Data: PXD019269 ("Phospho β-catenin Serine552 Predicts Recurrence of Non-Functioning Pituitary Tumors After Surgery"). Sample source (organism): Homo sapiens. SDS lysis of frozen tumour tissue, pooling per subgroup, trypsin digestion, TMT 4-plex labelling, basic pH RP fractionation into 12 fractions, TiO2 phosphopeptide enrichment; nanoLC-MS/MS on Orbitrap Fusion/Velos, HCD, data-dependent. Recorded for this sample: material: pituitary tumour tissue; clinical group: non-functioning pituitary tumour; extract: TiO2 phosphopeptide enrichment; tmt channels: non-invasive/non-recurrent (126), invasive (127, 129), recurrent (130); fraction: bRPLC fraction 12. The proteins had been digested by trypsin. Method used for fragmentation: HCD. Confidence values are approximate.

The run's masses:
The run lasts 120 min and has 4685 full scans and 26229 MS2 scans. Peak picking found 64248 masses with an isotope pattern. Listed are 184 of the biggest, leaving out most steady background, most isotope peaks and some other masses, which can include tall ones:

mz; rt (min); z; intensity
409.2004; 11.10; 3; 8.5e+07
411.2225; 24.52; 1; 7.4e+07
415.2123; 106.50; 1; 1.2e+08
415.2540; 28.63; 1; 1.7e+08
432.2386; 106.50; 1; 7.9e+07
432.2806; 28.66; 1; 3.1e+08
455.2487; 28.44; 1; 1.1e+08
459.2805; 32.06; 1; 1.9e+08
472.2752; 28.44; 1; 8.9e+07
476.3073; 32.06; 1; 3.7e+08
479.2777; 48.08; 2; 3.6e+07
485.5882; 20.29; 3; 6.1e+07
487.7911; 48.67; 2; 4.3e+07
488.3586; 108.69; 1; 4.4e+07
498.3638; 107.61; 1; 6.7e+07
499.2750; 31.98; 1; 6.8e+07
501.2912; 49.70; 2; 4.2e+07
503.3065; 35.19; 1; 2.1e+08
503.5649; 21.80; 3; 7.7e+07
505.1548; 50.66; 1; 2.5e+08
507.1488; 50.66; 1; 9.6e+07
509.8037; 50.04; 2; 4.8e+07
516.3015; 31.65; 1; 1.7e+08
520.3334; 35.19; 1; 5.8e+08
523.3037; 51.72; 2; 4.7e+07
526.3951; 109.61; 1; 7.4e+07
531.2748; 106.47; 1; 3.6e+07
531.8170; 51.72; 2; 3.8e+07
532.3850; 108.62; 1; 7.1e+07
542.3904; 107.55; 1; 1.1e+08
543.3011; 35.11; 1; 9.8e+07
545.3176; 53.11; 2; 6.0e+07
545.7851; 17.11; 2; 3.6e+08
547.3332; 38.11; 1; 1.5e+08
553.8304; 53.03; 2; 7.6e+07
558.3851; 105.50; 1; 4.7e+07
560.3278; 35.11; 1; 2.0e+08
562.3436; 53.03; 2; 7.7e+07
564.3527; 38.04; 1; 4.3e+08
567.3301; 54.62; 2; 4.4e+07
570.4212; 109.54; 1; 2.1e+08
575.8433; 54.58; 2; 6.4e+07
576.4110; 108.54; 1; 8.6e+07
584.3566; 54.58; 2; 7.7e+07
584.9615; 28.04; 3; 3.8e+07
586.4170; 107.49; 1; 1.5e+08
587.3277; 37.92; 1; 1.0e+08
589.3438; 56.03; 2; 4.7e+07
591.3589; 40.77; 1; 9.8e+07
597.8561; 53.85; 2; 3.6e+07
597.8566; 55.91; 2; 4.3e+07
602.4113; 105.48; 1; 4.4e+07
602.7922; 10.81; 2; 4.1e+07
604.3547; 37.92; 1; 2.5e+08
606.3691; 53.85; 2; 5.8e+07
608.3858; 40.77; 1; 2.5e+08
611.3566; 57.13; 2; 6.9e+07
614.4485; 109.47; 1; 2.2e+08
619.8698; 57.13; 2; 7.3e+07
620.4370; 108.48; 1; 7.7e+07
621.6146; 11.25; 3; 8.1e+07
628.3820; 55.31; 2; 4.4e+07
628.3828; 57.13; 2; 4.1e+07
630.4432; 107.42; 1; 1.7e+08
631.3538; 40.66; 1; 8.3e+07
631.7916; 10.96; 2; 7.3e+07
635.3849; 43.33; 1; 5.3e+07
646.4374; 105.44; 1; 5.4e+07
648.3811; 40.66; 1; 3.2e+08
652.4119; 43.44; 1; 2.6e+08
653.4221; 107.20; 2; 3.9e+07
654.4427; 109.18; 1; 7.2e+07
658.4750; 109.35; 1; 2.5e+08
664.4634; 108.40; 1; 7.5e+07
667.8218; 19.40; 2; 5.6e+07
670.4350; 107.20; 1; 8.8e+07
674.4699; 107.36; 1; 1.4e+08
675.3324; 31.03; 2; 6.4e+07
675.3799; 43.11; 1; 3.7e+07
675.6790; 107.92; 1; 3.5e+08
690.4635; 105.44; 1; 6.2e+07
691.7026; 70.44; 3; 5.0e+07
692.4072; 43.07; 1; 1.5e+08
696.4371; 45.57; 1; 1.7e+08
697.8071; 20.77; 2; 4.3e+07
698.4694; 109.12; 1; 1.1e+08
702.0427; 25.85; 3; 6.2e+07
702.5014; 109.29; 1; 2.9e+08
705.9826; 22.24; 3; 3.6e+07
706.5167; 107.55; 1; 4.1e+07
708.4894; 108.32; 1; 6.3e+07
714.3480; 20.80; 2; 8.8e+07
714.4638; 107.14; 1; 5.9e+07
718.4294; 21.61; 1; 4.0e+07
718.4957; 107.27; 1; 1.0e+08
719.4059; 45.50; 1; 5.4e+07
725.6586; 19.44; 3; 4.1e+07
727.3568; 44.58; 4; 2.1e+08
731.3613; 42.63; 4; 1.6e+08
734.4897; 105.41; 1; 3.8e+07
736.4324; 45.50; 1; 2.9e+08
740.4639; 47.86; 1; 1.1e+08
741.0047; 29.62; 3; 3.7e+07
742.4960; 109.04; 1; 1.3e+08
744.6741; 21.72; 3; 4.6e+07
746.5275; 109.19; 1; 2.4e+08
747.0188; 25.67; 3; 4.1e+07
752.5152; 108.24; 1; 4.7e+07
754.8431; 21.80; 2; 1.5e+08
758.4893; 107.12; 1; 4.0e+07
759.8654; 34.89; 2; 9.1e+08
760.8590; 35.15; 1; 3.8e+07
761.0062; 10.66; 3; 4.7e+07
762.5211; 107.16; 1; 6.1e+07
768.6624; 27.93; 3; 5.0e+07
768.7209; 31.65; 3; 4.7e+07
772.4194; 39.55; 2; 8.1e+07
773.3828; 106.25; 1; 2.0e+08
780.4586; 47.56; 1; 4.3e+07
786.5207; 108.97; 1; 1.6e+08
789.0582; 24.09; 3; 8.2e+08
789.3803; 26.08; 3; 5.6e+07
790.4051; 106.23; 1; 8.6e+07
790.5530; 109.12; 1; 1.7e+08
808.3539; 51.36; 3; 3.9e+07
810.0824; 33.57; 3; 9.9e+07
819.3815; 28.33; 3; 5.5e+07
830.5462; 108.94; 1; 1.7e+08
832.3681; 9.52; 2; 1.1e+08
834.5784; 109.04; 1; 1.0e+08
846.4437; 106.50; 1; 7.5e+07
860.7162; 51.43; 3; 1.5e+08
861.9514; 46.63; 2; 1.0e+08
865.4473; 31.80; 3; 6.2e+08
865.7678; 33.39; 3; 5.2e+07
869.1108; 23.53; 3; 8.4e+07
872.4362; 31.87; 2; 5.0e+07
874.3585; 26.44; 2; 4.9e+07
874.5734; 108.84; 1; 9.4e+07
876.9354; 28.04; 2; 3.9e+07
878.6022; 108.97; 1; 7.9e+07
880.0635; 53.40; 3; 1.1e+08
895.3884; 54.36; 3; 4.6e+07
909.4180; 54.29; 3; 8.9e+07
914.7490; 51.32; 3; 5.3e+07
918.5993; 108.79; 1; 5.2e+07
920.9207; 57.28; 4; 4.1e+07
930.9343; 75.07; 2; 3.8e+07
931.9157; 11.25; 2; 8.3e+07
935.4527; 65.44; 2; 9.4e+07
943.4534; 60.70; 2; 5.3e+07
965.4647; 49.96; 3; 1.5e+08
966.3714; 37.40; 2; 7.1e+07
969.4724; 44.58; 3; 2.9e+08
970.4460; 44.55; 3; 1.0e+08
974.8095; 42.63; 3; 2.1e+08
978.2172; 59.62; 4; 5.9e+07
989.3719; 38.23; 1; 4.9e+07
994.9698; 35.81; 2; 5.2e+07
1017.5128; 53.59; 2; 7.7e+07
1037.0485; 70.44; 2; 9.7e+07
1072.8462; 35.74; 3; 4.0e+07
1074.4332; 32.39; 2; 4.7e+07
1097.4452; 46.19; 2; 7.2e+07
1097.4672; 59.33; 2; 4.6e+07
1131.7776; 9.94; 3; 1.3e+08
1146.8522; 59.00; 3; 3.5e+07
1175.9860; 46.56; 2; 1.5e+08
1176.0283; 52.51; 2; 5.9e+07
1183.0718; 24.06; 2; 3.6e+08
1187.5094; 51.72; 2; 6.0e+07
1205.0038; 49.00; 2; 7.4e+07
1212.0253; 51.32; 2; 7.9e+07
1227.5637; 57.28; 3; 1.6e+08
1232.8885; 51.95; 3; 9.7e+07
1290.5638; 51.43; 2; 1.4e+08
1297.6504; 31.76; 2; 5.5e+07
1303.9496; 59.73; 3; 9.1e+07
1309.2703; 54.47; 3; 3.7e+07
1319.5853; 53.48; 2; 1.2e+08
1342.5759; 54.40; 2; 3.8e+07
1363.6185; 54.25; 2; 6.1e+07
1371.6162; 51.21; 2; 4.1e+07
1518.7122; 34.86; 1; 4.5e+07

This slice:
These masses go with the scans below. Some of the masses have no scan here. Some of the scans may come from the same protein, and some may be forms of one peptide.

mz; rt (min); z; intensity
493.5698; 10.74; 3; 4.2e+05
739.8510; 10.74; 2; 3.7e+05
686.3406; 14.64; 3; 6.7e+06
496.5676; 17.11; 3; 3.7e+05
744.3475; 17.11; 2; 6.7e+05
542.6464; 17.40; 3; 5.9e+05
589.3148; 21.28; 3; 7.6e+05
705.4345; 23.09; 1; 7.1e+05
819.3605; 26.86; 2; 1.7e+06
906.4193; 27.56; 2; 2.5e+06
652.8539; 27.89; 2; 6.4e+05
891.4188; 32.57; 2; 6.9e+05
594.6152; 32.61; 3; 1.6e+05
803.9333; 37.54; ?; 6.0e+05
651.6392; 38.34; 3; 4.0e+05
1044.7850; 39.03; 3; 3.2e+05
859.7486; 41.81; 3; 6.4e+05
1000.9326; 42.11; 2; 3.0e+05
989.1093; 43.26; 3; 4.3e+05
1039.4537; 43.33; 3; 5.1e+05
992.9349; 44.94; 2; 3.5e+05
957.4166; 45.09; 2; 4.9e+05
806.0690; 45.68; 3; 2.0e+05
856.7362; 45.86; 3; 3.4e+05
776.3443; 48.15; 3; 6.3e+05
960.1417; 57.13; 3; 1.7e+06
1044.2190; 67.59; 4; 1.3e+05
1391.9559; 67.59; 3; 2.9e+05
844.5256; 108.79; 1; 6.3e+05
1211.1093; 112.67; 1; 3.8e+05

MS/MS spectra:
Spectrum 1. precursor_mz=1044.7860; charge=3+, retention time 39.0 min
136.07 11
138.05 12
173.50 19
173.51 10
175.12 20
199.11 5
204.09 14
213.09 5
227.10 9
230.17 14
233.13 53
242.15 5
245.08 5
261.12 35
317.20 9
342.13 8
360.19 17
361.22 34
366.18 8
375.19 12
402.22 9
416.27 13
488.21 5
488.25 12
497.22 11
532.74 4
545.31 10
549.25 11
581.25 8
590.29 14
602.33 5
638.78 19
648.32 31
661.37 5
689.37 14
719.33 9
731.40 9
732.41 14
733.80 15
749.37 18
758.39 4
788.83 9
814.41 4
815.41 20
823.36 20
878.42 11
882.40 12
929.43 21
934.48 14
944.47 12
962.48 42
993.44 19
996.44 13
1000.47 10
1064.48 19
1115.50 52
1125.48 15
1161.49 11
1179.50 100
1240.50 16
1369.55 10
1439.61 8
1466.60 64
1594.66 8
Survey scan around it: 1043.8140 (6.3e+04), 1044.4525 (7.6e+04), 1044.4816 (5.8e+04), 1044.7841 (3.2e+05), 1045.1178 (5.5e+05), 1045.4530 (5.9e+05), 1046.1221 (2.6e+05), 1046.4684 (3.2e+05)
Fragment assignments: 175.12 -> y1 | 361.22 -> y3 | 590.29 -> y5 | 719.33 -> y6 | 882.40 -> y7 | 996.44 -> y8 | 1125.48 -> y9 | 1240.50 -> y10 | 1369.55 -> y11 | 1466.60 -> y12 | 733.80 -> y12²⁺ | 1594.66 -> y13 | 402.22 -> b2 | 549.25 -> b3 | 648.32 -> b4 | 749.37 -> b5 | 878.42 -> b6 | 993.44 -> b7 | 1064.48 -> b8 | 1179.50 -> b9 | 1439.61 -> b11 | 788.83 -> y13-H2O²⁺ | 814.41 -> b6-CH4SO | 1115.50 -> b9-CH4SO | 1161.49 -> b9-H2O | 199.11 -> int PE-CO | 213.09 -> int DP | 227.10 -> int PE | 233.13 -> int PY-CO | 245.08 -> int ED | 261.12 -> int PY | 342.13 -> int PED | 360.19 -> int PYV | 488.25 -> int PYVQ | 136.07 -> imm. Y | 230.17 -> cleaved tag
Peptide candidates:
1. (+229.16)-GDM(+15.99)VTEDADPYVQPEDENYENDSVR | 99%
Protein: Dystrobrevin alpha (DTNA, Q9Y4J8)

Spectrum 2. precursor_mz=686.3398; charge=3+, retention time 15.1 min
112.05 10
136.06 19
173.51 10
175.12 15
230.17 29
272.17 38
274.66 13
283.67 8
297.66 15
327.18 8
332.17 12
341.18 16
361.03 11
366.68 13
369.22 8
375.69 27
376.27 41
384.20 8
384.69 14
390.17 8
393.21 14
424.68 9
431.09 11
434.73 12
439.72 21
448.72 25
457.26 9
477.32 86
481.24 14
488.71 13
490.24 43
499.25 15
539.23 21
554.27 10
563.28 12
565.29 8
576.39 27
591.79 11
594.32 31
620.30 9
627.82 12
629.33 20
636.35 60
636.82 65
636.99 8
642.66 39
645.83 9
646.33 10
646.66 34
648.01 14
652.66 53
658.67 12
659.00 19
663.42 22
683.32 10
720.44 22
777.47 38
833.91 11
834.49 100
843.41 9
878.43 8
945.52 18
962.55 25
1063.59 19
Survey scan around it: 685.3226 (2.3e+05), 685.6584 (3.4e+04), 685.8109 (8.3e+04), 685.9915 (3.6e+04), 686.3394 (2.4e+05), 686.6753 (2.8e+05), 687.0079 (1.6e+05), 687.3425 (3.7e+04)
Fragment assignments: 376.27 -> y1 | 477.32 -> y2 | 576.39 -> y3 | 663.42 -> y4 | 720.44 -> y5 | 777.47 -> y6 | 834.49 -> y7 | 962.55 -> y8 | 1063.59 -> y9 | 390.17 -> b5²⁺ | 945.52 -> y8-NH3 | 457.26 -> b3-H3PO4 | 594.32 -> b4-H3PO4 | 297.66 -> b4-H3PO4²⁺ | 341.18 -> b5-H3PO4²⁺ | 384.69 -> b6-H3PO4²⁺ | 424.68 -> b6-H2O²⁺ | 448.72 -> b7-H3PO4²⁺ | 488.71 -> b7-H2O²⁺ | 499.25 -> b8-H3PO4²⁺ | 539.23 -> b8-H2O²⁺ | 563.28 -> b9-H3PO4²⁺ | 591.79 -> b10-H3PO4²⁺ | 620.30 -> b11-H3PO4²⁺ | 230.17 -> cleaved tag
Peptide candidates:
1. (+229.16)-ASS(+79.97)HSSQTQGGGSVTK(+229.16) | 60%
2. (+229.16)-AS(+79.97)SHSSQTQGGGSVTK(+229.16) | 35%
Positional isomers that this scan does not fully resolve.
Protein: Prelamin-A/C (LMNA, P02545)

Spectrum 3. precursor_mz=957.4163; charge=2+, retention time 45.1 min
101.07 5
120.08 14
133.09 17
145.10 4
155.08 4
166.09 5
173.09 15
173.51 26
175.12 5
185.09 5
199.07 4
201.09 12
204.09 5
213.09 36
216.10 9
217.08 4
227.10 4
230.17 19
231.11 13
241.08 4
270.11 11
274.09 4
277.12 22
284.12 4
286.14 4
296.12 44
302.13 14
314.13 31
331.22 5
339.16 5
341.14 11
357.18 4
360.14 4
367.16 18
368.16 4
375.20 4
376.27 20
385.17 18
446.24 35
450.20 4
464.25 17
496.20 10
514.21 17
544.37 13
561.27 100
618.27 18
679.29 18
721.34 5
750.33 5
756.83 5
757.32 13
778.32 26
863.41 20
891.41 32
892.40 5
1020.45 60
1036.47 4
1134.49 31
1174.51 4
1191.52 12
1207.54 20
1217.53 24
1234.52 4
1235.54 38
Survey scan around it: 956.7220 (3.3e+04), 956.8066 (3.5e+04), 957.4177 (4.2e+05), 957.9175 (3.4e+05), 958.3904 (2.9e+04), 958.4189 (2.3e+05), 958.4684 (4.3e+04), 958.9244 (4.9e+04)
Fragment assignments: 166.09 -> y1 | 679.29 -> y6 | 331.22 -> b1 | 446.24 -> b2 | 561.27 -> b3 | 778.32 -> b5 | 891.41 -> b6 | 1020.45 -> b7 | 1134.49 -> b8 | 1235.54 -> b9 | 277.12 -> y2-H2O | 1217.53 -> b9-H2O | 750.33 -> a5 | 863.41 -> a6 | 1207.54 -> a9 | 145.10 -> int TA-CO | 155.08 -> int TA-H2O | 173.09 -> int TA | 185.09 -> int PD-CO | 199.07 -> int DT-H2O | 201.09 -> int AE | 213.09 -> int PD | 216.10 -> int NT | 217.08 -> int DT | 284.12 -> int TAE-H2O | 296.12 -> int TPD-H2O | 302.13 -> int TAE | 314.13 -> int TPD | 339.16 -> int LEN-H2O | 357.18 -> int LEN | 385.17 -> int PDTA | 514.21 -> int PDTAE | 120.08 -> imm. F | 230.17 -> cleaved tag
Peptide candidates:
1. (+229.16)-TDDGC(+57.02)LENTPDTAEF | 99%
Protein: a variant or close relative of Neuroendocrine protein 7B2 (SCG5, P05408)

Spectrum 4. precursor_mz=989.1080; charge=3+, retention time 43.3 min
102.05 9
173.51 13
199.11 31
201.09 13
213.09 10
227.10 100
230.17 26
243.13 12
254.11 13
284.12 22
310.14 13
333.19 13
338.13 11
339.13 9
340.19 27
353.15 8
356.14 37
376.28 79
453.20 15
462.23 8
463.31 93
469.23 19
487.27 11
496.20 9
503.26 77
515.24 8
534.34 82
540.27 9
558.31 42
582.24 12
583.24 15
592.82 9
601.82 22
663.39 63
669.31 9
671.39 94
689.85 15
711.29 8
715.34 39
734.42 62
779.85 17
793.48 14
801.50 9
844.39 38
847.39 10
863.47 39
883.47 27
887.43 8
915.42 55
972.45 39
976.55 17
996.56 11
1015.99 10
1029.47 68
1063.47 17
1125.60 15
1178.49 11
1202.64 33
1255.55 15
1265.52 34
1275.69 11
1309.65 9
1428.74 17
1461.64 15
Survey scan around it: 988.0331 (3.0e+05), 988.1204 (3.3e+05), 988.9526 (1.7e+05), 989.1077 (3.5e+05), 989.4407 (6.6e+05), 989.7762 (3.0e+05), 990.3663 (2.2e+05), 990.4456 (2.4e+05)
Fragment assignments: 333.19 -> y3 | 462.23 -> y4 | 847.39 -> y7 | 1063.47 -> y9 | 1178.49 -> y10 | 1265.52 -> y11 | 1461.64 -> y13 | 779.85 -> y14²⁺ | 487.27 -> b2 | 558.31 -> b3 | 671.39 -> b4 | 883.47 -> b6 | 996.56 -> b7 | 1125.60 -> b8 | 1255.55 -> y23-H3PO4²⁺ | 1309.65 -> b10-H3PO4 | 102.05 -> imm. E | 230.17 -> cleaved tag
Peptide candidates:
1. (+229.16)-QEAIPDLEDS(+79.97)PPVSDSEEQQESAR | 99%
Protein: Death-inducer obliterator 1 (DIDO1, Q9BTC0)

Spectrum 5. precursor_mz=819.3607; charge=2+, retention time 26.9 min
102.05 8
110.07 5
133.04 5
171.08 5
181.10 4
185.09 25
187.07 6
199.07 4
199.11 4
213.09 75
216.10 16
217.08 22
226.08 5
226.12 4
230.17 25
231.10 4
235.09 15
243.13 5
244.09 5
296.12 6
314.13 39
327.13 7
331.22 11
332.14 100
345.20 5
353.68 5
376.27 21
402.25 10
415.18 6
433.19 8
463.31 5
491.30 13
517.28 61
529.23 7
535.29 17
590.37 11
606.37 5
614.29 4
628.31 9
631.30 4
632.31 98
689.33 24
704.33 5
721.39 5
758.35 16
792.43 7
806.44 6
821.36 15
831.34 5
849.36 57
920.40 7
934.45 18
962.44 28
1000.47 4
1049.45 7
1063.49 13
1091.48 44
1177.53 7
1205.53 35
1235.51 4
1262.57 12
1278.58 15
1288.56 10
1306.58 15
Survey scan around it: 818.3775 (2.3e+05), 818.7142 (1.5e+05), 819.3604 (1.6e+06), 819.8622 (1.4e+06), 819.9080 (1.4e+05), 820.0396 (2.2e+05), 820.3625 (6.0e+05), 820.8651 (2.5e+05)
Fragment assignments: 235.09 -> y2 | 332.14 -> y3 | 433.19 -> y4 | 331.22 -> b1 | 402.25 -> b2 | 517.28 -> b3 | 632.31 -> b4 | 689.33 -> b5 | 849.36 -> b6 | 962.44 -> b7 | 1091.48 -> b8 | 1205.53 -> b9 | 1306.58 -> b10 | 102.05 -> y1-H2O | 217.08 -> y2-H2O | 314.13 -> y3-H2O | 415.18 -> y4-H2O | 529.23 -> y5-H2O | 614.29 -> b4-H2O | 831.34 -> b6-H2O | 1288.56 -> b10-H2O | 821.36 -> a6 | 934.45 -> a7 | 1063.49 -> a8 | 1177.53 -> a9 | 1278.58 -> a10 | 181.10 -> int TP-H2O | 185.09 -> int PD-CO | 187.07 -> int AD | 199.11 -> int TP | 213.09 -> int PD | 216.10 -> int NT | 226.08 -> int EN-H2O | 243.13 -> int LE | 244.09 -> int EN | 133.04 -> imm. C(cam) | 230.17 -> cleaved tag
Peptide candidates:
1. (+229.16)-TADDGC(+57.02)LENTPDT | 99%
Protein: Neuroendocrine protein 7B2 (SCG5, P05408)

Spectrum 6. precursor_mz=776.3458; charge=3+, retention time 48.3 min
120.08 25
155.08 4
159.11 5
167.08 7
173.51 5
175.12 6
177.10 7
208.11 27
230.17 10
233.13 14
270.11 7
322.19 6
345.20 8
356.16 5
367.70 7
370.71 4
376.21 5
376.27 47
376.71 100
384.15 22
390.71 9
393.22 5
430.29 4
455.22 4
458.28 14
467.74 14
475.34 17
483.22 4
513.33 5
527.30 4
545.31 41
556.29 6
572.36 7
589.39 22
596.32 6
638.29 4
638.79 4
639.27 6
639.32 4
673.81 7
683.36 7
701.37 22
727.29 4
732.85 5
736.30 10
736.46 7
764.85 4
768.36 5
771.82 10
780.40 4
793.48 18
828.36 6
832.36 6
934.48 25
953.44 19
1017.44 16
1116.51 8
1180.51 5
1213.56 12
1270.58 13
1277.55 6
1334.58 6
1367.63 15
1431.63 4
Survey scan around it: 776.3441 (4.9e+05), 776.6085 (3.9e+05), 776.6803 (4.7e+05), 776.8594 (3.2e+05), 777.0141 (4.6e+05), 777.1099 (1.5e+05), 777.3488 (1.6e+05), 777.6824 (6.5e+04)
Fragment assignments: 175.12 -> y1 | 322.19 -> y2 | 393.22 -> y3 | 556.29 -> y4 | 832.36 -> y6 | 1017.44 -> y8 | 1180.51 -> y9 | 1277.55 -> y10 | 1334.58 -> y11 | 1431.63 -> y12 | 764.85 -> y13²⁺ | 345.20 -> b1 | 458.28 -> b2 | 545.31 -> b3 | 639.32 -> y5-CH4SO | 768.36 -> y6-CH4SO | 953.44 -> y8-CH4SO | 1116.51 -> y9-CH4SO | 1213.56 -> y10-CH4SO | 1270.58 -> y11-CH4SO | 1367.63 -> y12-CH4SO | 732.85 -> y13-CH4SO²⁺ | 527.30 -> b3-H2O | 701.37 -> b5-H3PO4 | 430.29 -> a2 | 120.08 -> imm. F | 230.17 -> cleaved tag
Peptide candidates:
1. (+229.16)-DLSSS(+79.97)PPGPYGQEM(+15.99)YAFR | 80%
2. (+229.16)-DLSS(+79.97)SPPGPYGQEM(+15.99)YAFR | 20%
Positional isomers that this scan does not fully resolve.
Protein: 5'-AMP-activated protein kinase subunit beta-2 (PRKAB2, O43741)

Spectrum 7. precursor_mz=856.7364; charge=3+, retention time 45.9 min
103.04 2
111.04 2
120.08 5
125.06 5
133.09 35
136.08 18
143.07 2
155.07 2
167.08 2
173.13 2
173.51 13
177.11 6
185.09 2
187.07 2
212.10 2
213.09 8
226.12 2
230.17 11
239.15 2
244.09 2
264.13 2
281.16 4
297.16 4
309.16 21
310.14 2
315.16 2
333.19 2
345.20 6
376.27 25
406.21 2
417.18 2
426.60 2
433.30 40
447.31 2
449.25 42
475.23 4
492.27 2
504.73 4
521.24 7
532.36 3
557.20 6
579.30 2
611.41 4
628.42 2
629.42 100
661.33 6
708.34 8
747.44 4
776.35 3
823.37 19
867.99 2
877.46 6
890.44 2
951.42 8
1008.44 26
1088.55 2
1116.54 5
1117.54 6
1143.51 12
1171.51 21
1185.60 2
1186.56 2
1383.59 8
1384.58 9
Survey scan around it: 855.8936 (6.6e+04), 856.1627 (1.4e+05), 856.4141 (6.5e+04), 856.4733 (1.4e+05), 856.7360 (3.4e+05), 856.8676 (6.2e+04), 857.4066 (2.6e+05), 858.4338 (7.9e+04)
Fragment assignments: 376.27 -> y1 | 433.30 -> y2 | 532.36 -> y3 | 629.42 -> y4 | 877.46 -> y6 | 1088.55 -> y8 | 1185.60 -> y9 | 345.20 -> b1 | 492.27 -> b2 | 579.30 -> b3 | 708.34 -> b4 | 823.37 -> b5 | 951.42 -> b6 | 1008.44 -> b7 | 1171.51 -> b8 | 1383.59 -> b10 | 611.41 -> y4-H2O | 1143.51 -> a8 | 185.09 -> int PD-CO | 212.10 -> int PN | 213.09 -> int PD | 244.09 -> int DQ | 309.16 -> int PPN | 310.14 -> int PDP | 406.21 -> int PPNP | 521.24 -> int PDPPN | 557.20 -> int PPNPC(+47.98) | 120.08 -> imm. F | 136.08 -> imm. Y | 230.17 -> cleaved tag | 1384.58 -> b10+i
Peptide candidates:
1. (+229.16)-DFSEDQGYPDPPNPC(+47.98)PVGK(+229.16) | 90%
Protein: Neuroendocrine protein 7B2 (SCG5, P05408)

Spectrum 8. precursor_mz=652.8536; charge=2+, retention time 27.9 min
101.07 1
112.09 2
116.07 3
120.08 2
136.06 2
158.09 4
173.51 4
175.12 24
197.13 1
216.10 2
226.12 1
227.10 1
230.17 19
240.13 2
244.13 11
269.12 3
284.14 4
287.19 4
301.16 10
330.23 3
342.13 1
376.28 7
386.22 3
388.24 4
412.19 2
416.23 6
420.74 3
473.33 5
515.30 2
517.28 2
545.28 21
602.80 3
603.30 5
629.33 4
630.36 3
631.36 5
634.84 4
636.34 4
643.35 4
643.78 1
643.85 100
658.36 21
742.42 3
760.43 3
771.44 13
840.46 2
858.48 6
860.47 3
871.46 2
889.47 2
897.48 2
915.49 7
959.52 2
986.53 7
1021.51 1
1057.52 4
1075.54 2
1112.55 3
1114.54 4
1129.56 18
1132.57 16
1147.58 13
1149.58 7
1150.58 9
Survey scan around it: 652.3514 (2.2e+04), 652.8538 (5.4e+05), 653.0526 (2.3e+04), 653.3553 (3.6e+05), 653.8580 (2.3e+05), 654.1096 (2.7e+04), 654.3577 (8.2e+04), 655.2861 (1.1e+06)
Fragment assignments: 175.12 -> y1 | 760.43 -> y8 | 889.47 -> y9 | 287.19 -> b1 | 416.23 -> b2 | 545.28 -> b3 | 858.48 -> b6 | 915.49 -> b7 | 158.09 -> y1-NH3 | 742.42 -> y8-H2O | 871.46 -> y9-H2O | 840.46 -> b6-H2O | 897.48 -> b7-H2O | 388.24 -> a2 | 517.28 -> a3 | 643.85 -> p-H2O²⁺ | 216.10 -> int GGT | 112.09 -> imm. R-NH3 | 230.17 -> cleaved tag
Peptide candidates:
1. (+229.16)-GEETVLGGGTR | 99%
Protein: G patch domain-containing protein 4 (GPATCH4, Q5T3I0)

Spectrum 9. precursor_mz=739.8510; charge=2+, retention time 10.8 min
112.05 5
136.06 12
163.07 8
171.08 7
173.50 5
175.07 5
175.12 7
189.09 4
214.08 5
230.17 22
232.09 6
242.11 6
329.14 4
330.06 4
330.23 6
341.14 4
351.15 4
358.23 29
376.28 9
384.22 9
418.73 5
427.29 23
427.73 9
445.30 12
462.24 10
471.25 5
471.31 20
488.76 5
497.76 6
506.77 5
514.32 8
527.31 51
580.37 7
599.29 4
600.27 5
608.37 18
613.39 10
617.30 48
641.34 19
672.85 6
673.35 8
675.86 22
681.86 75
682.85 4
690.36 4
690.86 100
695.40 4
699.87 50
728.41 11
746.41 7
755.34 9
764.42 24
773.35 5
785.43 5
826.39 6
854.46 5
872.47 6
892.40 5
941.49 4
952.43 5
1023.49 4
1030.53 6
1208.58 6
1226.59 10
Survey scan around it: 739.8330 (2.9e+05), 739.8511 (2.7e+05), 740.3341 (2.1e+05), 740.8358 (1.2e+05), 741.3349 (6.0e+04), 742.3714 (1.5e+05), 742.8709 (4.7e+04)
Fragment assignments: 175.12 -> y1 | 617.30 -> y6 | 358.23 -> b1 | 471.31 -> b2 | 608.37 -> b3 | 695.40 -> b4 | 599.29 -> y6-H2O | 600.27 -> y6-NH3 | 773.35 -> y8-H3PO4 | 1023.49 -> y10-H3PO4 | 764.42 -> b5-H3PO4 | 330.23 -> a1 | 580.37 -> a3 | 690.86 -> p-H3PO4²⁺ | 230.17 -> cleaved tag
Peptide candidates:
1. (+229.16)-QLHSS(+79.97)PGNSSR | 99%
Protein: Beta/gamma crystallin domain-containing protein 1 (CRYBG1, Q9Y4K1)

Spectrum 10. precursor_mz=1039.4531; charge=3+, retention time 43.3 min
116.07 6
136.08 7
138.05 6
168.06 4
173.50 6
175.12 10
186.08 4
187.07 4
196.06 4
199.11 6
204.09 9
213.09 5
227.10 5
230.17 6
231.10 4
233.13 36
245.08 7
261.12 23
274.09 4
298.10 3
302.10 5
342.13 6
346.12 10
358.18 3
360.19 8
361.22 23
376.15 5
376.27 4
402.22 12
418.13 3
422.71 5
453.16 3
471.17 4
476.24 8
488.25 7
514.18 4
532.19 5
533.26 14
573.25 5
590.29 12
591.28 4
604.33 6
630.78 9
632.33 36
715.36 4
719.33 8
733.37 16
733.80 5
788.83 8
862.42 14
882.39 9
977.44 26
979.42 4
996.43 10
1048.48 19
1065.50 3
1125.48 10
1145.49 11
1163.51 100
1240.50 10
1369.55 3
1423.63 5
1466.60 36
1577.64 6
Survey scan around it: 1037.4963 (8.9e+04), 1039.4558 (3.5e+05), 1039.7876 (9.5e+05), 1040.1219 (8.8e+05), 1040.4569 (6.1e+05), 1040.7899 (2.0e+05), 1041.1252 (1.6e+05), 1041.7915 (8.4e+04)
Against scan 1, this peptide measures about 16.00 Da lighter. The peaks in common include scan 1's y6, y7, y8, y9, y10, y11, y12 and y12²⁺. Shifted by that mass: scan 1's b3 to 533.26, b4 to 632.33, b5 to 733.37, b6 to 862.42, b7 to 977.44.
Fragment assignments: 175.12 -> y1 | 361.22 -> y3 | 476.24 -> y4 | 590.29 -> y5 | 719.33 -> y6 | 882.39 -> y7 | 996.43 -> y8 | 1125.48 -> y9 | 1240.50 -> y10 | 1369.55 -> y11 | 1466.60 -> y12 | 733.80 -> y12²⁺ | 402.22 -> b2 | 533.26 -> b3 | 632.33 -> b4 | 733.37 -> b5 | 862.42 -> b6 | 977.44 -> b7 | 1048.48 -> b8 | 1163.51 -> b9 | 1423.63 -> b11 | 1577.64 -> y13-NH3 | 788.83 -> y13-H2O²⁺ | 715.36 -> b5-H2O | 1145.49 -> b9-H2O | 604.33 -> a4 | 187.07 -> int DA | 199.11 -> int PE-CO | 213.09 -> int DP | 227.10 -> int PE | 231.10 -> int TE | 233.13 -> int PY-CO | 245.08 -> int ED | 261.12 -> int PY | 302.10 -> int DAD | 342.13 -> int PED | 346.12 -> int TED | 360.19 -> int PYV | 376.15 -> int DPY | 471.17 -> int PEDE | 488.25 -> int PYVQ | 136.08 -> imm. Y | 230.17 -> cleaved tag
Peptide candidates:
1. (+229.16)-GDMVTEDADPYVQPEDENYENDSVR | 99%
Protein: Dystrobrevin alpha (DTNA, Q9Y4J8)

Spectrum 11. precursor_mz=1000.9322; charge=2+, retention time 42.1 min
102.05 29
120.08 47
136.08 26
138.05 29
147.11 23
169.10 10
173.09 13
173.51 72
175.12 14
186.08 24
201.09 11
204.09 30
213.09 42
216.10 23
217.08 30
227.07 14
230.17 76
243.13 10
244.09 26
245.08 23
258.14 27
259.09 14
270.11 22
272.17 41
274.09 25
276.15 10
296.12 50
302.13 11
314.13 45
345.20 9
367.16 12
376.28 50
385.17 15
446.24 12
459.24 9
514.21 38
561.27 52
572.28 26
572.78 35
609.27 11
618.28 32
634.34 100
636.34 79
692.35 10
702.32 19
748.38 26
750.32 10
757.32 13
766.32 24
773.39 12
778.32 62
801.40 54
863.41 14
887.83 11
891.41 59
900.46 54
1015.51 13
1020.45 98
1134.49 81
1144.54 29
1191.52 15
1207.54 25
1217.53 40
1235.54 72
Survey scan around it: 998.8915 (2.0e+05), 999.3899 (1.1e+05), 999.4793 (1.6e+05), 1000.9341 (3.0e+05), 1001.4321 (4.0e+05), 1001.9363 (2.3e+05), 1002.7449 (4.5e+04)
Compared with scan 3, the neutral mass is about 87.03 Da heavier. The peaks in common include scan 3's b2, b3, b5, b6, b7, b8 and b9. Moved by the same mass: that scan's y6 to 766.32 (y7 here).
Fragment assignments: 766.32 -> y7 | 446.24 -> b2 | 561.27 -> b3 | 778.32 -> b5 | 891.41 -> b6 | 1020.45 -> b7 | 1134.49 -> b8 | 1235.54 -> b9 | 1217.53 -> b9-H2O | 750.32 -> a5 | 863.41 -> a6 | 1207.54 -> a9 | 296.12 -> int TPD-H2O | 302.13 -> int TAE | 314.13 -> int TPD | 385.17 -> int PDTA | 514.21 -> int PDTAE | 102.05 -> imm. E | 120.08 -> imm. F | 230.17 -> cleaved tag
Peptide candidates:
1. (+229.16)-TDDGC(+57.02)LENTPDTAEFS | 85%
Protein: a variant or close relative of Neuroendocrine protein 7B2 (SCG5, P05408)

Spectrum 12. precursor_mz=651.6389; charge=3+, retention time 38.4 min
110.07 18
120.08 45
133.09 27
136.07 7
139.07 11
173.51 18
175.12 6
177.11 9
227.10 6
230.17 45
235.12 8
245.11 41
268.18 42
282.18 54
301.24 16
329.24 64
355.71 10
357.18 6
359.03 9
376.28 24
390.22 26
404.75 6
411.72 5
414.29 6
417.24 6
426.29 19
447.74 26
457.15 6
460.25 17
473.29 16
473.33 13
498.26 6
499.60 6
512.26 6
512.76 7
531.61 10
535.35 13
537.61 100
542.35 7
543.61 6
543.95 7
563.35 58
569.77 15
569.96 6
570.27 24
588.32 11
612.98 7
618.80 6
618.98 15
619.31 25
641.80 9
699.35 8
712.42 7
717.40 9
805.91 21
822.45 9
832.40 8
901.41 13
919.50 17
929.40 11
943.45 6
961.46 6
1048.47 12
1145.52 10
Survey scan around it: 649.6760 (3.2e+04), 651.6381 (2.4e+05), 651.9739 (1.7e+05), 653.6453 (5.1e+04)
Fragment assignments: 245.11 -> y2 | 717.40 -> y4 | 961.46 -> y6 | 329.24 -> b1 | 426.29 -> b2 | 563.35 -> b3 | 282.18 -> b3²⁺ | 355.71 -> b4²⁺ | 227.10 -> y2-H2O | 943.45 -> y6-H2O | 1145.52 -> y8-H3PO4 | 390.22 -> b5-H3PO4²⁺ | 447.74 -> b6-H3PO4²⁺ | 512.26 -> b7-H3PO4²⁺ | 569.77 -> b8-H3PO4²⁺ | 805.91 -> b10-H3PO4²⁺ | 301.24 -> a1 | 535.35 -> a3 | 618.98 -> p-H3PO4³⁺ | 235.12 -> int PH | 473.29 -> int DK(+229.16) | 588.32 -> int DK(+229.16)D | 110.07 -> imm. H | 120.08 -> imm. F | 230.17 -> cleaved tag | 512.76 -> b7-H3PO4²⁺+i | 619.31 -> p-H3PO4³⁺+i
Peptide candidates:
1. (+229.16)-VPHFS(+79.97)DEDK(+229.16)DPE | 99%
Protein: Neuroendocrine protein 7B2 (SCG5, P05408)

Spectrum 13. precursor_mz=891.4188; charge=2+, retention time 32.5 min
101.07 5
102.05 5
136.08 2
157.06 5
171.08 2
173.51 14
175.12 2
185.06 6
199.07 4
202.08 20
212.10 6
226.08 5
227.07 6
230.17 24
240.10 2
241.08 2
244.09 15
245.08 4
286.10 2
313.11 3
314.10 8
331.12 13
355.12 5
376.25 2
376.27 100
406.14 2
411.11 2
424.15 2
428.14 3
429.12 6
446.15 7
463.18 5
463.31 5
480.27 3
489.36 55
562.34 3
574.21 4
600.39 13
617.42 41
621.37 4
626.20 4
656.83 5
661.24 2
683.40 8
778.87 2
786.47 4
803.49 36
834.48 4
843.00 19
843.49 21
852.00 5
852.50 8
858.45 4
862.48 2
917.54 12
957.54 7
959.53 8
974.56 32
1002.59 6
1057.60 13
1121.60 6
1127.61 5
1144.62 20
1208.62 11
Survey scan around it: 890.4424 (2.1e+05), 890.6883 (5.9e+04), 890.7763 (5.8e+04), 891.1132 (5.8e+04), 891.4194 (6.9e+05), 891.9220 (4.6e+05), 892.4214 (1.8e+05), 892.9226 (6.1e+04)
Fragment assignments: 376.27 -> y1 | 489.36 -> y2 | 617.42 -> y3 | 803.49 -> y4 | 917.54 -> y5 | 974.56 -> y6 | 1121.60 -> y7 | 1208.62 -> y8 | 202.08 -> b2 | 331.12 -> b3 | 446.15 -> b4 | 574.21 -> b5 | 661.24 -> b6 | 600.39 -> y3-NH3 | 786.47 -> y4-NH3 | 957.54 -> y6-NH3 | 1057.60 -> y7-CH4SO | 1144.62 -> y8-CH4SO | 185.06 -> b2-NH3 | 313.11 -> b3-H2O | 314.10 -> b3-NH3 | 428.14 -> b4-H2O | 429.12 -> b4-NH3 | 226.08 -> int NE-H2O | 227.07 -> int ED-H2O | 244.09 -> int NE | 245.08 -> int ED | 406.14 -> int SM(+15.99)GN | 101.07 -> imm. Q | 102.05 -> imm. E | 230.17 -> cleaved tag
Peptide candidates:
1. SNEDQSM(+15.99)GNWQIK(+229.16) | 99%
Protein: Prelamin-A/C (LMNA, P02545)

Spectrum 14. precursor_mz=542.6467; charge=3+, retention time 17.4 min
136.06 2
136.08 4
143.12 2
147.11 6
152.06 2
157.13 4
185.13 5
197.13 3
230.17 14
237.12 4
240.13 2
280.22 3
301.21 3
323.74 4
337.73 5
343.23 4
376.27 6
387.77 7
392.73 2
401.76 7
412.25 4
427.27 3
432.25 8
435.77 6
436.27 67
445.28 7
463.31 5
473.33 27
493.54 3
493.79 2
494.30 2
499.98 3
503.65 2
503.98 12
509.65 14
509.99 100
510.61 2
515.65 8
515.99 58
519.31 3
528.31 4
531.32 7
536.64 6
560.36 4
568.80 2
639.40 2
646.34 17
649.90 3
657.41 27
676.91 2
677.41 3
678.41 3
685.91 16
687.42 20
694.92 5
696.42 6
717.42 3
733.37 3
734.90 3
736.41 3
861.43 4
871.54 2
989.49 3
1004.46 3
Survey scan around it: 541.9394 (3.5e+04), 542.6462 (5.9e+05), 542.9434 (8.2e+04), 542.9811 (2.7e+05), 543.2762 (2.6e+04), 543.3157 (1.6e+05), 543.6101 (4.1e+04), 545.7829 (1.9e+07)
Fragment assignments: 376.27 -> y1 | 473.33 -> y2 | 560.36 -> y3 | 657.41 -> y4 | 337.73 -> b2²⁺ | 401.76 -> b3²⁺ | 639.40 -> y4-H2O | 871.54 -> b4-H3PO4 | 436.27 -> b4-H3PO4²⁺ | 528.31 -> b6-H3PO4²⁺ | 509.99 -> p-H3PO4³⁺ | 536.64 -> p-H2O³⁺ | 230.17 -> cleaved tag
Peptide candidates:
1. (+229.16)-K(+229.16)SQS(+79.97)PSPK(+229.16) | 99%
Protein: Protein SCAF11 (SCAF11, Q99590)

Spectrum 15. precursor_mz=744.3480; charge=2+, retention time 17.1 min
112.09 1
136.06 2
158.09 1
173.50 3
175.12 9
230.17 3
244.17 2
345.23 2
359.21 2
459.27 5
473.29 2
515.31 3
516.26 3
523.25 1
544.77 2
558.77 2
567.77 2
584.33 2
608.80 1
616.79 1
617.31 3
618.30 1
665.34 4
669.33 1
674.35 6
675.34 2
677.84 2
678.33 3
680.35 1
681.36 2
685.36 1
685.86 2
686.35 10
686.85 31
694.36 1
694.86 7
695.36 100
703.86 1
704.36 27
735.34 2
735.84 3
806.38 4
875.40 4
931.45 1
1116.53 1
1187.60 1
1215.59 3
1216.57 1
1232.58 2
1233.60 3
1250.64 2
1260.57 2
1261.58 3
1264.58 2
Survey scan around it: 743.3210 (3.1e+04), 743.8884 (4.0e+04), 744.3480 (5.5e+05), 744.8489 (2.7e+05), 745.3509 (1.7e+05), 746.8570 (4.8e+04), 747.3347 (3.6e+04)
Fragment assignments: 175.12 -> y1 | 345.23 -> y3 | 459.27 -> y4 | 675.34 -> y6 | 806.38 -> y7 | 359.21 -> b1 | 515.31 -> b2 | 158.09 -> y1-NH3 | 875.40 -> y8-H3PO4 | 516.26 -> y9-H3PO4²⁺ | 584.33 -> b3-H3PO4 | 931.45 -> b6-H3PO4 | 523.25 -> b7-H3PO4²⁺ | 1116.53 -> b8-H3PO4 | 558.77 -> b8-H3PO4²⁺ | 1215.59 -> b9-H3PO4 | 695.36 -> p-H3PO4²⁺ | 735.34 -> p-H2O²⁺ | 735.84 -> p-NH3²⁺ | 112.09 -> imm. R-NH3 | 230.17 -> cleaved tag
Peptide candidates:
1. (+229.16)-ERS(+79.97)MSENAVR | 99%
Protein: Mitochondrial fission factor (MFF, Q9GZY8)

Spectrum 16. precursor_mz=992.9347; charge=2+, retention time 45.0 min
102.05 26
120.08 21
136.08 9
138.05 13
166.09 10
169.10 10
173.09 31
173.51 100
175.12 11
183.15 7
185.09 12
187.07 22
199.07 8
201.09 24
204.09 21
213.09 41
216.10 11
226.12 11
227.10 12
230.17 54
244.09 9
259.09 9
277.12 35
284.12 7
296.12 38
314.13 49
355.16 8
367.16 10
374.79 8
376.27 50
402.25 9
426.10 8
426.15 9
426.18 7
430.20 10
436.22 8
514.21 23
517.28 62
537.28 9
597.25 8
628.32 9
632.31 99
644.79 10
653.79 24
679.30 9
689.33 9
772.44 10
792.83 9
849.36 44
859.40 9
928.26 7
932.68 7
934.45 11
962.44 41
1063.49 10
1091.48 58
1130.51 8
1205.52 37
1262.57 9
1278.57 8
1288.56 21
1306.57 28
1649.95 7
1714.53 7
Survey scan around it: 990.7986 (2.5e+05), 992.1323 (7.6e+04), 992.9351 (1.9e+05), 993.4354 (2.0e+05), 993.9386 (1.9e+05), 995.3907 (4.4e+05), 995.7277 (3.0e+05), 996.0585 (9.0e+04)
Against scan 5, this peptide measures about 347.15 Da heavier. The peaks in common include scan 5's b3, b4, b5, b6, b7, b8, b9 and b10. Shifted by that mass: that scan's y3 to 679.30 (y6 here).
Fragment assignments: 166.09 -> y1 | 679.30 -> y6 | 402.25 -> b2 | 517.28 -> b3 | 632.31 -> b4 | 689.33 -> b5 | 849.36 -> b6 | 962.44 -> b7 | 1091.48 -> b8 | 1205.52 -> b9 | 1306.57 -> b10 | 277.12 -> y2-H2O | 1288.56 -> b10-H2O | 934.45 -> a7 | 1063.49 -> a8 | 296.12 -> int TPD-H2O | 314.13 -> int TPD | 514.21 -> int PDTAE | 102.05 -> imm. E | 120.08 -> imm. F | 230.17 -> cleaved tag
Peptide candidates:
1. (+229.16)-TADDGC(+57.02)LENTPDTAEF | 99%
Protein: Neuroendocrine protein 7B2 (SCG5, P05408)

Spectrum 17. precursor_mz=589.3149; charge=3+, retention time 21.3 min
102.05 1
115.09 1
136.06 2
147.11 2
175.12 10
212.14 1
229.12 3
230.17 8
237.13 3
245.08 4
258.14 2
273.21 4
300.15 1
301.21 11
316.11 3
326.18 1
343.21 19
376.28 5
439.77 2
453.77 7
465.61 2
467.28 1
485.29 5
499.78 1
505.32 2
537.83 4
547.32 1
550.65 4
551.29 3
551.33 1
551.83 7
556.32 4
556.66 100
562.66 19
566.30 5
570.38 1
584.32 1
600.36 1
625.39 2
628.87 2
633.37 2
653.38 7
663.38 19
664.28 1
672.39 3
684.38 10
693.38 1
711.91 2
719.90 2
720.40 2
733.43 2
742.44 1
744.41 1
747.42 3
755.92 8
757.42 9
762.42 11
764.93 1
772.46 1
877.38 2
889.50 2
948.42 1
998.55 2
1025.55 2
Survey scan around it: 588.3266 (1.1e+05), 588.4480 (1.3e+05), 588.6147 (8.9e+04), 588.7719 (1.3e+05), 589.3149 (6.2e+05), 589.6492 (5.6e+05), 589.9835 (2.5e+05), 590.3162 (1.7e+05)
Fragment assignments: 175.12 -> y1 | 343.21 -> y3 | 664.28 -> y6 | 301.21 -> b1 | 485.29 -> b3 | 653.38 -> b5 | 453.77 -> b7²⁺ | 551.83 -> b9²⁺ | 600.36 -> b10²⁺ | 628.87 -> b11²⁺ | 326.18 -> y3-NH3 | 566.30 -> y6-H3PO4 | 762.42 -> y8-H3PO4 | 684.38 -> y14-H3PO4²⁺ | 467.28 -> b3-H2O | 889.50 -> b7-NH3 | 663.38 -> b12-H3PO4²⁺ | 711.91 -> b13-H3PO4²⁺ | 747.42 -> b14-H3PO4²⁺ | 273.21 -> a1 | 625.39 -> a5 | 556.66 -> p-H3PO4³⁺ | 230.17 -> cleaved tag
Peptide candidates:
1. (+229.16)-APSPAPRPVPGS(+79.97)PAR | 99%
Protein: Rootletin (CROCC, Q5TZA2)

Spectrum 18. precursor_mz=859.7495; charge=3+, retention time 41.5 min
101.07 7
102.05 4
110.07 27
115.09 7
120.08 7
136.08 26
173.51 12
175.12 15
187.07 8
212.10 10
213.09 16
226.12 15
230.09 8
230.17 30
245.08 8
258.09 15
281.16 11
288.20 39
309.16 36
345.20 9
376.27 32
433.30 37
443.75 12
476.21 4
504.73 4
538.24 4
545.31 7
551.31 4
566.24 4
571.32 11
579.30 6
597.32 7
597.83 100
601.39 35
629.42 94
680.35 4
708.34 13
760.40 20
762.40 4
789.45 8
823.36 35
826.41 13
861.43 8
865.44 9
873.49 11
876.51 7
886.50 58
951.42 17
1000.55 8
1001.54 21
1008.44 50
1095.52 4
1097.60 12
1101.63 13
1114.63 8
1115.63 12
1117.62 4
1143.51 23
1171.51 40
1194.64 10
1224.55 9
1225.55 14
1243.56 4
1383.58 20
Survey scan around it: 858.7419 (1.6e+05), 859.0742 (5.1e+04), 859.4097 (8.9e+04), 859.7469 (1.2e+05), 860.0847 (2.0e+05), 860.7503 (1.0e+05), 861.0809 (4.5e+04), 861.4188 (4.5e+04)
Compared with scan 7, this peptide measures about 9.04 Da heavier. The peaks in common include scan 7's b5, b6, b7, b8, b10, y1, y2 and y4. Shifted by that mass: that scan's y6 to 886.50, y8 to 1097.60, y9 to 1194.64.
Fragment assignments: 376.27 -> y1 | 433.30 -> y2 | 629.42 -> y4 | 789.45 -> y5 | 886.50 -> y6 | 443.75 -> y6²⁺ | 1000.55 -> y7 | 1097.60 -> y8 | 1194.64 -> y9 | 597.83 -> y9²⁺ | 345.20 -> b1 | 579.30 -> b3 | 708.34 -> b4 | 823.36 -> b5 | 951.42 -> b6 | 1008.44 -> b7 | 1171.51 -> b8 | 1383.58 -> b10 | 680.35 -> a4 | 1143.51 -> a8 | 212.10 -> int PN | 213.09 -> int PD | 230.09 -> int PC(+57.02)-CO | 245.08 -> int ED | 258.09 -> int PC(+57.02) | 309.16 -> int PPN | 566.24 -> int PPNPC(+57.02) | 101.07 -> imm. Q | 102.05 -> imm. E | 120.08 -> imm. F | 136.08 -> imm. Y | 230.17 -> cleaved tag
Peptide candidates:
1. (+229.16)-DFSEDQGYPDPPNPC(+57.02)PVGK(+229.16) | 99%
Protein: Neuroendocrine protein 7B2 (SCG5, P05408)

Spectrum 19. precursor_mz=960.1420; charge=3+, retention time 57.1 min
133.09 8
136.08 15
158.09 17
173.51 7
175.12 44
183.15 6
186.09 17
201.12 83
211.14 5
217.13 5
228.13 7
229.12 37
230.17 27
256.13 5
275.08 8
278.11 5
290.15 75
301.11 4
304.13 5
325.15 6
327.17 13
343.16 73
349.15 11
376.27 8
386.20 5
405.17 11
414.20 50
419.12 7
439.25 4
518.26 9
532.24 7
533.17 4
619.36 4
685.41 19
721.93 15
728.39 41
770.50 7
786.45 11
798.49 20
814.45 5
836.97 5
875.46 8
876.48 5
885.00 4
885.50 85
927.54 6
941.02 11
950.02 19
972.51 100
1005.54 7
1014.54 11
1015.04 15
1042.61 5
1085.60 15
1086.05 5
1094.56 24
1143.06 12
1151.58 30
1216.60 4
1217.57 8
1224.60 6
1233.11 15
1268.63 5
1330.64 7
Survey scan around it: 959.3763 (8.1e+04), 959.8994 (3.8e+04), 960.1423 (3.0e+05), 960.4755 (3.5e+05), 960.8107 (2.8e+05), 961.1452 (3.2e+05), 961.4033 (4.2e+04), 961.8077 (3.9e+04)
Fragment assignments: 175.12 -> y1 | 290.15 -> y2 | 405.17 -> y3 | 518.26 -> y4 | 728.39 -> y6 | 875.46 -> y7 | 972.51 -> y8 | 1085.60 -> y9 | 721.93 -> y10²⁺ | 786.45 -> y11²⁺ | 836.97 -> y12²⁺ | 885.50 -> y13²⁺ | 950.02 -> y14²⁺ | 1014.54 -> y15²⁺ | 1094.56 -> y16²⁺ | 1151.58 -> y17²⁺ | 1233.11 -> y18²⁺ | 1268.63 -> y19²⁺ | 229.12 -> b2 | 343.16 -> b3 | 414.20 -> b4 | 158.09 -> y1-NH3 | 941.02 -> y14-H2O²⁺ | 1005.54 -> y15-H2O²⁺ | 1086.05 -> y16-NH3²⁺ | 1143.06 -> y17-NH3²⁺ | 1224.60 -> y18-NH3²⁺ | 325.15 -> b3-H2O | 201.12 -> a2 | 386.20 -> a4 | 183.15 -> int LP-CO | 186.09 -> int NA | 211.14 -> int LP | 228.13 -> int IN | 275.08 -> int NC(+57.02) | 278.11 -> int YN | 349.15 -> int NAY | 419.12 -> int C(+57.02)EE | 439.25 -> int PIID | 533.17 -> int NC(+57.02)EE | 685.41 -> int PTEK(+229.16) | 798.49 -> int PTEK(+229.16)L | 136.08 -> imm. Y | 230.17 -> cleaved tag | 1015.04 -> y15²⁺+i
Peptide candidates:
1. DINAYNC(+57.02)EEPTEK(+229.16)LPFPIIDDR | 99%
Protein: Peroxiredoxin-6 (PRDX6, P30041)

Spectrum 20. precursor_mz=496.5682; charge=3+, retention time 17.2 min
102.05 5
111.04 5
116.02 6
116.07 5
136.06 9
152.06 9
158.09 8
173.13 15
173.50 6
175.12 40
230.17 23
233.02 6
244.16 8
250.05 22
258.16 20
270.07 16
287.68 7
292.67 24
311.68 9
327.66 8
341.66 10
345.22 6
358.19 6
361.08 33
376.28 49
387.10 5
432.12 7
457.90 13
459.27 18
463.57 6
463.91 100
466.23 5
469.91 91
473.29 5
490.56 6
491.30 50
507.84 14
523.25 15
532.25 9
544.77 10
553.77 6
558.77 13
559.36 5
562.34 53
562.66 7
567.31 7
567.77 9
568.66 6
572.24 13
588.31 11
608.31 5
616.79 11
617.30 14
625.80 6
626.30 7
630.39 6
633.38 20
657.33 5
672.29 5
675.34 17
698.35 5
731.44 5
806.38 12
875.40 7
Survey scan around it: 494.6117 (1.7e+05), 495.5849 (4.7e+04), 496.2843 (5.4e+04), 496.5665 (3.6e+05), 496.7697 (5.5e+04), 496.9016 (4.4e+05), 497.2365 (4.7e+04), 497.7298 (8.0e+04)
The same neutral mass as scan 15, in a different charge state and at about the same time. Recurring here: that scan's y1, y3, y4, y6 and y7.
Fragment assignments: 175.12 -> y1 | 345.22 -> y3 | 459.27 -> y4 | 588.31 -> y5 | 675.34 -> y6 | 806.38 -> y7 | 258.16 -> b2²⁺ | 341.66 -> b3²⁺ | 572.24 -> b7²⁺ | 158.09 -> y1-NH3 | 657.33 -> y6-H2O | 875.40 -> y8-H3PO4 | 292.67 -> b3-H3PO4²⁺ | 358.19 -> b4-H3PO4²⁺ | 466.23 -> b6-H3PO4²⁺ | 523.25 -> b7-H3PO4²⁺ | 558.77 -> b8-H3PO4²⁺ | 608.31 -> b9-H3PO4²⁺ | 463.91 -> p-H3PO4³⁺ | 490.56 -> p-H2O³⁺ | 102.05 -> imm. E | 230.17 -> cleaved tag
Peptide candidates:
1. (+229.16)-ERS(+79.97)MSENAVR | 99%
Protein: Mitochondrial fission factor (MFF, Q9GZY8)

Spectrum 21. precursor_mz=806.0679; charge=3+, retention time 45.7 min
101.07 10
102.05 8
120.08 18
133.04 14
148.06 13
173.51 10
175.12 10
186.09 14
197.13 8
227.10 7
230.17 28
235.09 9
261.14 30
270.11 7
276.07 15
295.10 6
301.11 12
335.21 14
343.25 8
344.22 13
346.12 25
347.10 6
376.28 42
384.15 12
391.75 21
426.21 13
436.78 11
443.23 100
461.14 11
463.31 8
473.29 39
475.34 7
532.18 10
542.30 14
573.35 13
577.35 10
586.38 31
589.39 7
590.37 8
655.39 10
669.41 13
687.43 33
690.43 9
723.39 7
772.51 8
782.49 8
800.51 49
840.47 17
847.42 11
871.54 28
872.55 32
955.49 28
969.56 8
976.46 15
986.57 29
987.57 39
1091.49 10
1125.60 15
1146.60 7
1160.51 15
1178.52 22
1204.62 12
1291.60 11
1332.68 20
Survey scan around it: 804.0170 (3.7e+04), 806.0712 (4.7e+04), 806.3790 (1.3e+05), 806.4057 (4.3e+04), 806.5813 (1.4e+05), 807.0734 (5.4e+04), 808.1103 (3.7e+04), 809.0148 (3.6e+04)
Fragment assignments: 175.12 -> y1 | 443.23 -> y4 | 542.30 -> y5 | 655.39 -> y6 | 840.47 -> y8 | 955.49 -> y9 | 1125.60 -> y11 | 343.25 -> b1 | 573.35 -> b3 | 847.42 -> b5 | 976.46 -> b6 | 1091.49 -> b7 | 1178.52 -> b8 | 1291.60 -> b9 | 426.21 -> y4-NH3 | 1160.51 -> b8-H2O | 301.11 -> int DGQ | 101.07 -> imm. Q | 102.05 -> imm. E | 133.04 -> imm. C(cam) | 230.17 -> cleaved tag
Peptide candidates:
1. (+229.16)-ITENC(+57.02)EDSIGIDGQLVPGNR | 99%
Protein: Rho GTPase-activating protein 36 (ARHGAP36, Q6ZRI8)

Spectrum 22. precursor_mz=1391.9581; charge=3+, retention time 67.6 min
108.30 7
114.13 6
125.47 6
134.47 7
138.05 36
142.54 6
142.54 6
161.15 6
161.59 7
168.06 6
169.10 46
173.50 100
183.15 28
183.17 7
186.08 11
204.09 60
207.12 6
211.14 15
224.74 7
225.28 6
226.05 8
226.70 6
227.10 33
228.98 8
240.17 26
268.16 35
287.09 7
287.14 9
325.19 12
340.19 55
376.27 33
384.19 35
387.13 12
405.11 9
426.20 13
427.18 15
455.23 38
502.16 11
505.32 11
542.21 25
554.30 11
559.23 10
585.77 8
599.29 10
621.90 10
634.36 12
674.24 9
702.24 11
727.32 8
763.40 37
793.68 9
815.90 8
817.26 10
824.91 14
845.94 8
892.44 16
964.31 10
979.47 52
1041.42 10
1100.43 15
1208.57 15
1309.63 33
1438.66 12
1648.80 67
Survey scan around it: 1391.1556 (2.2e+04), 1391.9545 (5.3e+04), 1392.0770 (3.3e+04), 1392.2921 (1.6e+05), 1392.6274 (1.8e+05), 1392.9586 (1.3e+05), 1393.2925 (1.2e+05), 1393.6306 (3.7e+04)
Fragment assignments: 376.27 -> y1 | 505.32 -> y2 | 634.36 -> y3 | 763.40 -> y4 | 892.44 -> y5 | 979.47 -> y6 | 1208.57 -> y8 | 1309.63 -> y9 | 1438.66 -> y10 | 1648.80 -> y12 | 824.91 -> y12²⁺ | 287.14 -> b2 | 384.19 -> b3 | 455.23 -> b4 | 554.30 -> b5 | 815.90 -> y12-H2O²⁺ | 268.16 -> int PAV | 325.19 -> int PAVG | 340.19 -> int PEL | 387.13 -> int C(+57.02)PE | 405.11 -> int EDC(+57.02) | 427.18 -> int PAEE | 502.16 -> int EDC(+57.02)P | 542.21 -> int PAEED | 702.24 -> int PAEEDC(+57.02)
Peptide candidates:
1. (+42.01)-MLPAVGSADEEEDPAEEDC(+57.02)PELVPIETTQSEEEEK(+229.16) | 90%
Protein: Zinc-regulated GTPase metalloprotein activator 1A (ZNG1A, Q9BRT8)

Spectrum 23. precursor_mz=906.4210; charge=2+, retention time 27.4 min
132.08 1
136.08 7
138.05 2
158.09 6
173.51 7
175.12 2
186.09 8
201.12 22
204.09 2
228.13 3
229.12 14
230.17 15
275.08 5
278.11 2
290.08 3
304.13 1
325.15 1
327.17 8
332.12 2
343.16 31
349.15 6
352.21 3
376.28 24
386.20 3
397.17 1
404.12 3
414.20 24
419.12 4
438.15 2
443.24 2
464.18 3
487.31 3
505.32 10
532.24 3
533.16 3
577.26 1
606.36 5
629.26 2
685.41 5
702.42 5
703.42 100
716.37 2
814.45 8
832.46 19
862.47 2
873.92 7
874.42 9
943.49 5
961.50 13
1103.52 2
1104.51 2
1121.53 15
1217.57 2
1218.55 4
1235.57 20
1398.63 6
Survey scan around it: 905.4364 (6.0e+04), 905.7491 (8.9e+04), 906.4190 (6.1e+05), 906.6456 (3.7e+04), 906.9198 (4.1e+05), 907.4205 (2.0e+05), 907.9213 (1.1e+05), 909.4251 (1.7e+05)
Compared with scan 19, the neutral mass is about 1066.58 Da lighter. Shared peaks include that scan's b2, b3 and b4.
Fragment assignments: 376.28 -> y1 | 505.32 -> y2 | 606.36 -> y3 | 703.42 -> y4 | 832.46 -> y5 | 961.50 -> y6 | 1121.53 -> y7 | 1235.57 -> y8 | 1398.63 -> y9 | 229.12 -> b2 | 343.16 -> b3 | 414.20 -> b4 | 577.26 -> b5 | 487.31 -> y2-H2O | 685.41 -> y4-H2O | 814.45 -> y5-H2O | 943.49 -> y6-H2O | 1103.52 -> y7-H2O | 1104.51 -> y7-NH3 | 1217.57 -> y8-H2O | 1218.55 -> y8-NH3 | 325.15 -> b3-H2O | 397.17 -> b4-NH3 | 201.12 -> a2 | 386.20 -> a4 | 158.09 -> int NA-CO | 186.09 -> int NA | 228.13 -> int IN | 275.08 -> int NC(+57.02) | 278.11 -> int YN | 290.08 -> int C(+57.02)E | 349.15 -> int NAY | 404.12 -> int NC(+57.02)E | 419.12 -> int C(+57.02)EE | 438.15 -> int YNC(+57.02) | 533.16 -> int NC(+57.02)EE | 136.08 -> imm. Y | 230.17 -> cleaved tag
Peptide candidates:
1. DINAYNC(+57.02)EEPTEK(+229.16) | 99%
Protein: Peroxiredoxin-6 (PRDX6, P30041)

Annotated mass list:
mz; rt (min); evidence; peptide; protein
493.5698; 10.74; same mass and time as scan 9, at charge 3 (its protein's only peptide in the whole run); (+229.16)-QLHSS(+79.97)PGNSSR; CRYBG1 (rests on one peptide)
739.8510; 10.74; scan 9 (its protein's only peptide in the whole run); (+229.16)-QLHSS(+79.97)PGNSSR; CRYBG1 (rests on one peptide)
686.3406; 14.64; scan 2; (+229.16)-ASS(+79.97)HSSQTQGGGSVTK(+229.16) (site uncertain); LMNA
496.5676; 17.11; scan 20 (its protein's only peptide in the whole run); (+229.16)-ERS(+79.97)MSENAVR; MFF (rests on one peptide)
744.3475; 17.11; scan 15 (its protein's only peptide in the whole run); (+229.16)-ERS(+79.97)MSENAVR; MFF (rests on one peptide)
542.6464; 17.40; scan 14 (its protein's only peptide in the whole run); (+229.16)-K(+229.16)SQS(+79.97)PSPK(+229.16); SCAF11 (rests on one peptide)
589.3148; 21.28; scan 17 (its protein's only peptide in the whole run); (+229.16)-APSPAPRPVPGS(+79.97)PAR; CROCC (rests on one peptide)
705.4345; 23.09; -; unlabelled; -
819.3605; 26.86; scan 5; (+229.16)-TADDGC(+57.02)LENTPDT; SCG5
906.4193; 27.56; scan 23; DINAYNC(+57.02)EEPTEK(+229.16); PRDX6
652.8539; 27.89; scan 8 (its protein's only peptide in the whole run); (+229.16)-GEETVLGGGTR; GPATCH4 (rests on one peptide)
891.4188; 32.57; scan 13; SNEDQSM(+15.99)GNWQIK(+229.16); LMNA
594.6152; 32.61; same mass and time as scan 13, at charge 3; SNEDQSM(+15.99)GNWQIK(+229.16); LMNA
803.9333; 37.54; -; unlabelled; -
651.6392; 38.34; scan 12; (+229.16)-VPHFS(+79.97)DEDK(+229.16)DPE; SCG5
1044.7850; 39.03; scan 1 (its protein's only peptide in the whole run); (+229.16)-GDM(+15.99)VTEDADPYVQPEDENYENDSVR; DTNA (rests on one peptide)
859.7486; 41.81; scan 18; (+229.16)-DFSEDQGYPDPPNPC(+57.02)PVGK(+229.16); SCG5
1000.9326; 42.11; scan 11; (+229.16)-TDDGC(+57.02)LENTPDTAEFS; a variant or close relative of SCG5
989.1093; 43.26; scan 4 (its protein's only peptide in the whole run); (+229.16)-QEAIPDLEDS(+79.97)PPVSDSEEQQESAR; DIDO1 (rests on one peptide)
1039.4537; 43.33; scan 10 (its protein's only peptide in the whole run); (+229.16)-GDMVTEDADPYVQPEDENYENDSVR; DTNA (rests on one peptide)
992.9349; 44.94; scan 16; (+229.16)-TADDGC(+57.02)LENTPDTAEF; SCG5
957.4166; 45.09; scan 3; (+229.16)-TDDGC(+57.02)LENTPDTAEF; a variant or close relative of SCG5
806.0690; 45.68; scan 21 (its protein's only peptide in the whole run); (+229.16)-ITENC(+57.02)EDSIGIDGQLVPGNR; ARHGAP36 (rests on one peptide)
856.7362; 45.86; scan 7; (+229.16)-DFSEDQGYPDPPNPC(+47.98)PVGK(+229.16); SCG5
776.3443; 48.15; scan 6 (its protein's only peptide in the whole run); (+229.16)-DLSSS(+79.97)PPGPYGQEM(+15.99)YAFR (site uncertain); PRKAB2 (rests on one peptide)
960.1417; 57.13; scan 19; DINAYNC(+57.02)EEPTEK(+229.16)LPFPIIDDR; PRDX6
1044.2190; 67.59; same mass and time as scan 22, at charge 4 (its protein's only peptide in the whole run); (+42.01)-MLPAVGSADEEEDPAEEDC(+57.02)PELVPIETTQSEEEEK(+229.16); ZNG1A (rests on one peptide)
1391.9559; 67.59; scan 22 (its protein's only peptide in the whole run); (+42.01)-MLPAVGSADEEEDPAEEDC(+57.02)PELVPIETTQSEEEEK(+229.16); ZNG1A (rests on one peptide)
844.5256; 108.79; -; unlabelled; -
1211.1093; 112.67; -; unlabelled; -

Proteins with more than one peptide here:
- Scans 2 and 13: 2 peptides of Prelamin-A/C (LMNA, P02545). These scans cover residues 402-417 and 458-470 of its 664 residues.
- Scans 3, 5, 7, 11, 12, 16 and 18: 6 peptides of Neuroendocrine protein 7B2 (SCG5, P05408) or of its close relatives.
- Scans 19 and 23: 2 peptides of Peroxiredoxin-6 (PRDX6, P30041). These scans cover residues 85-106 of its 224 residues.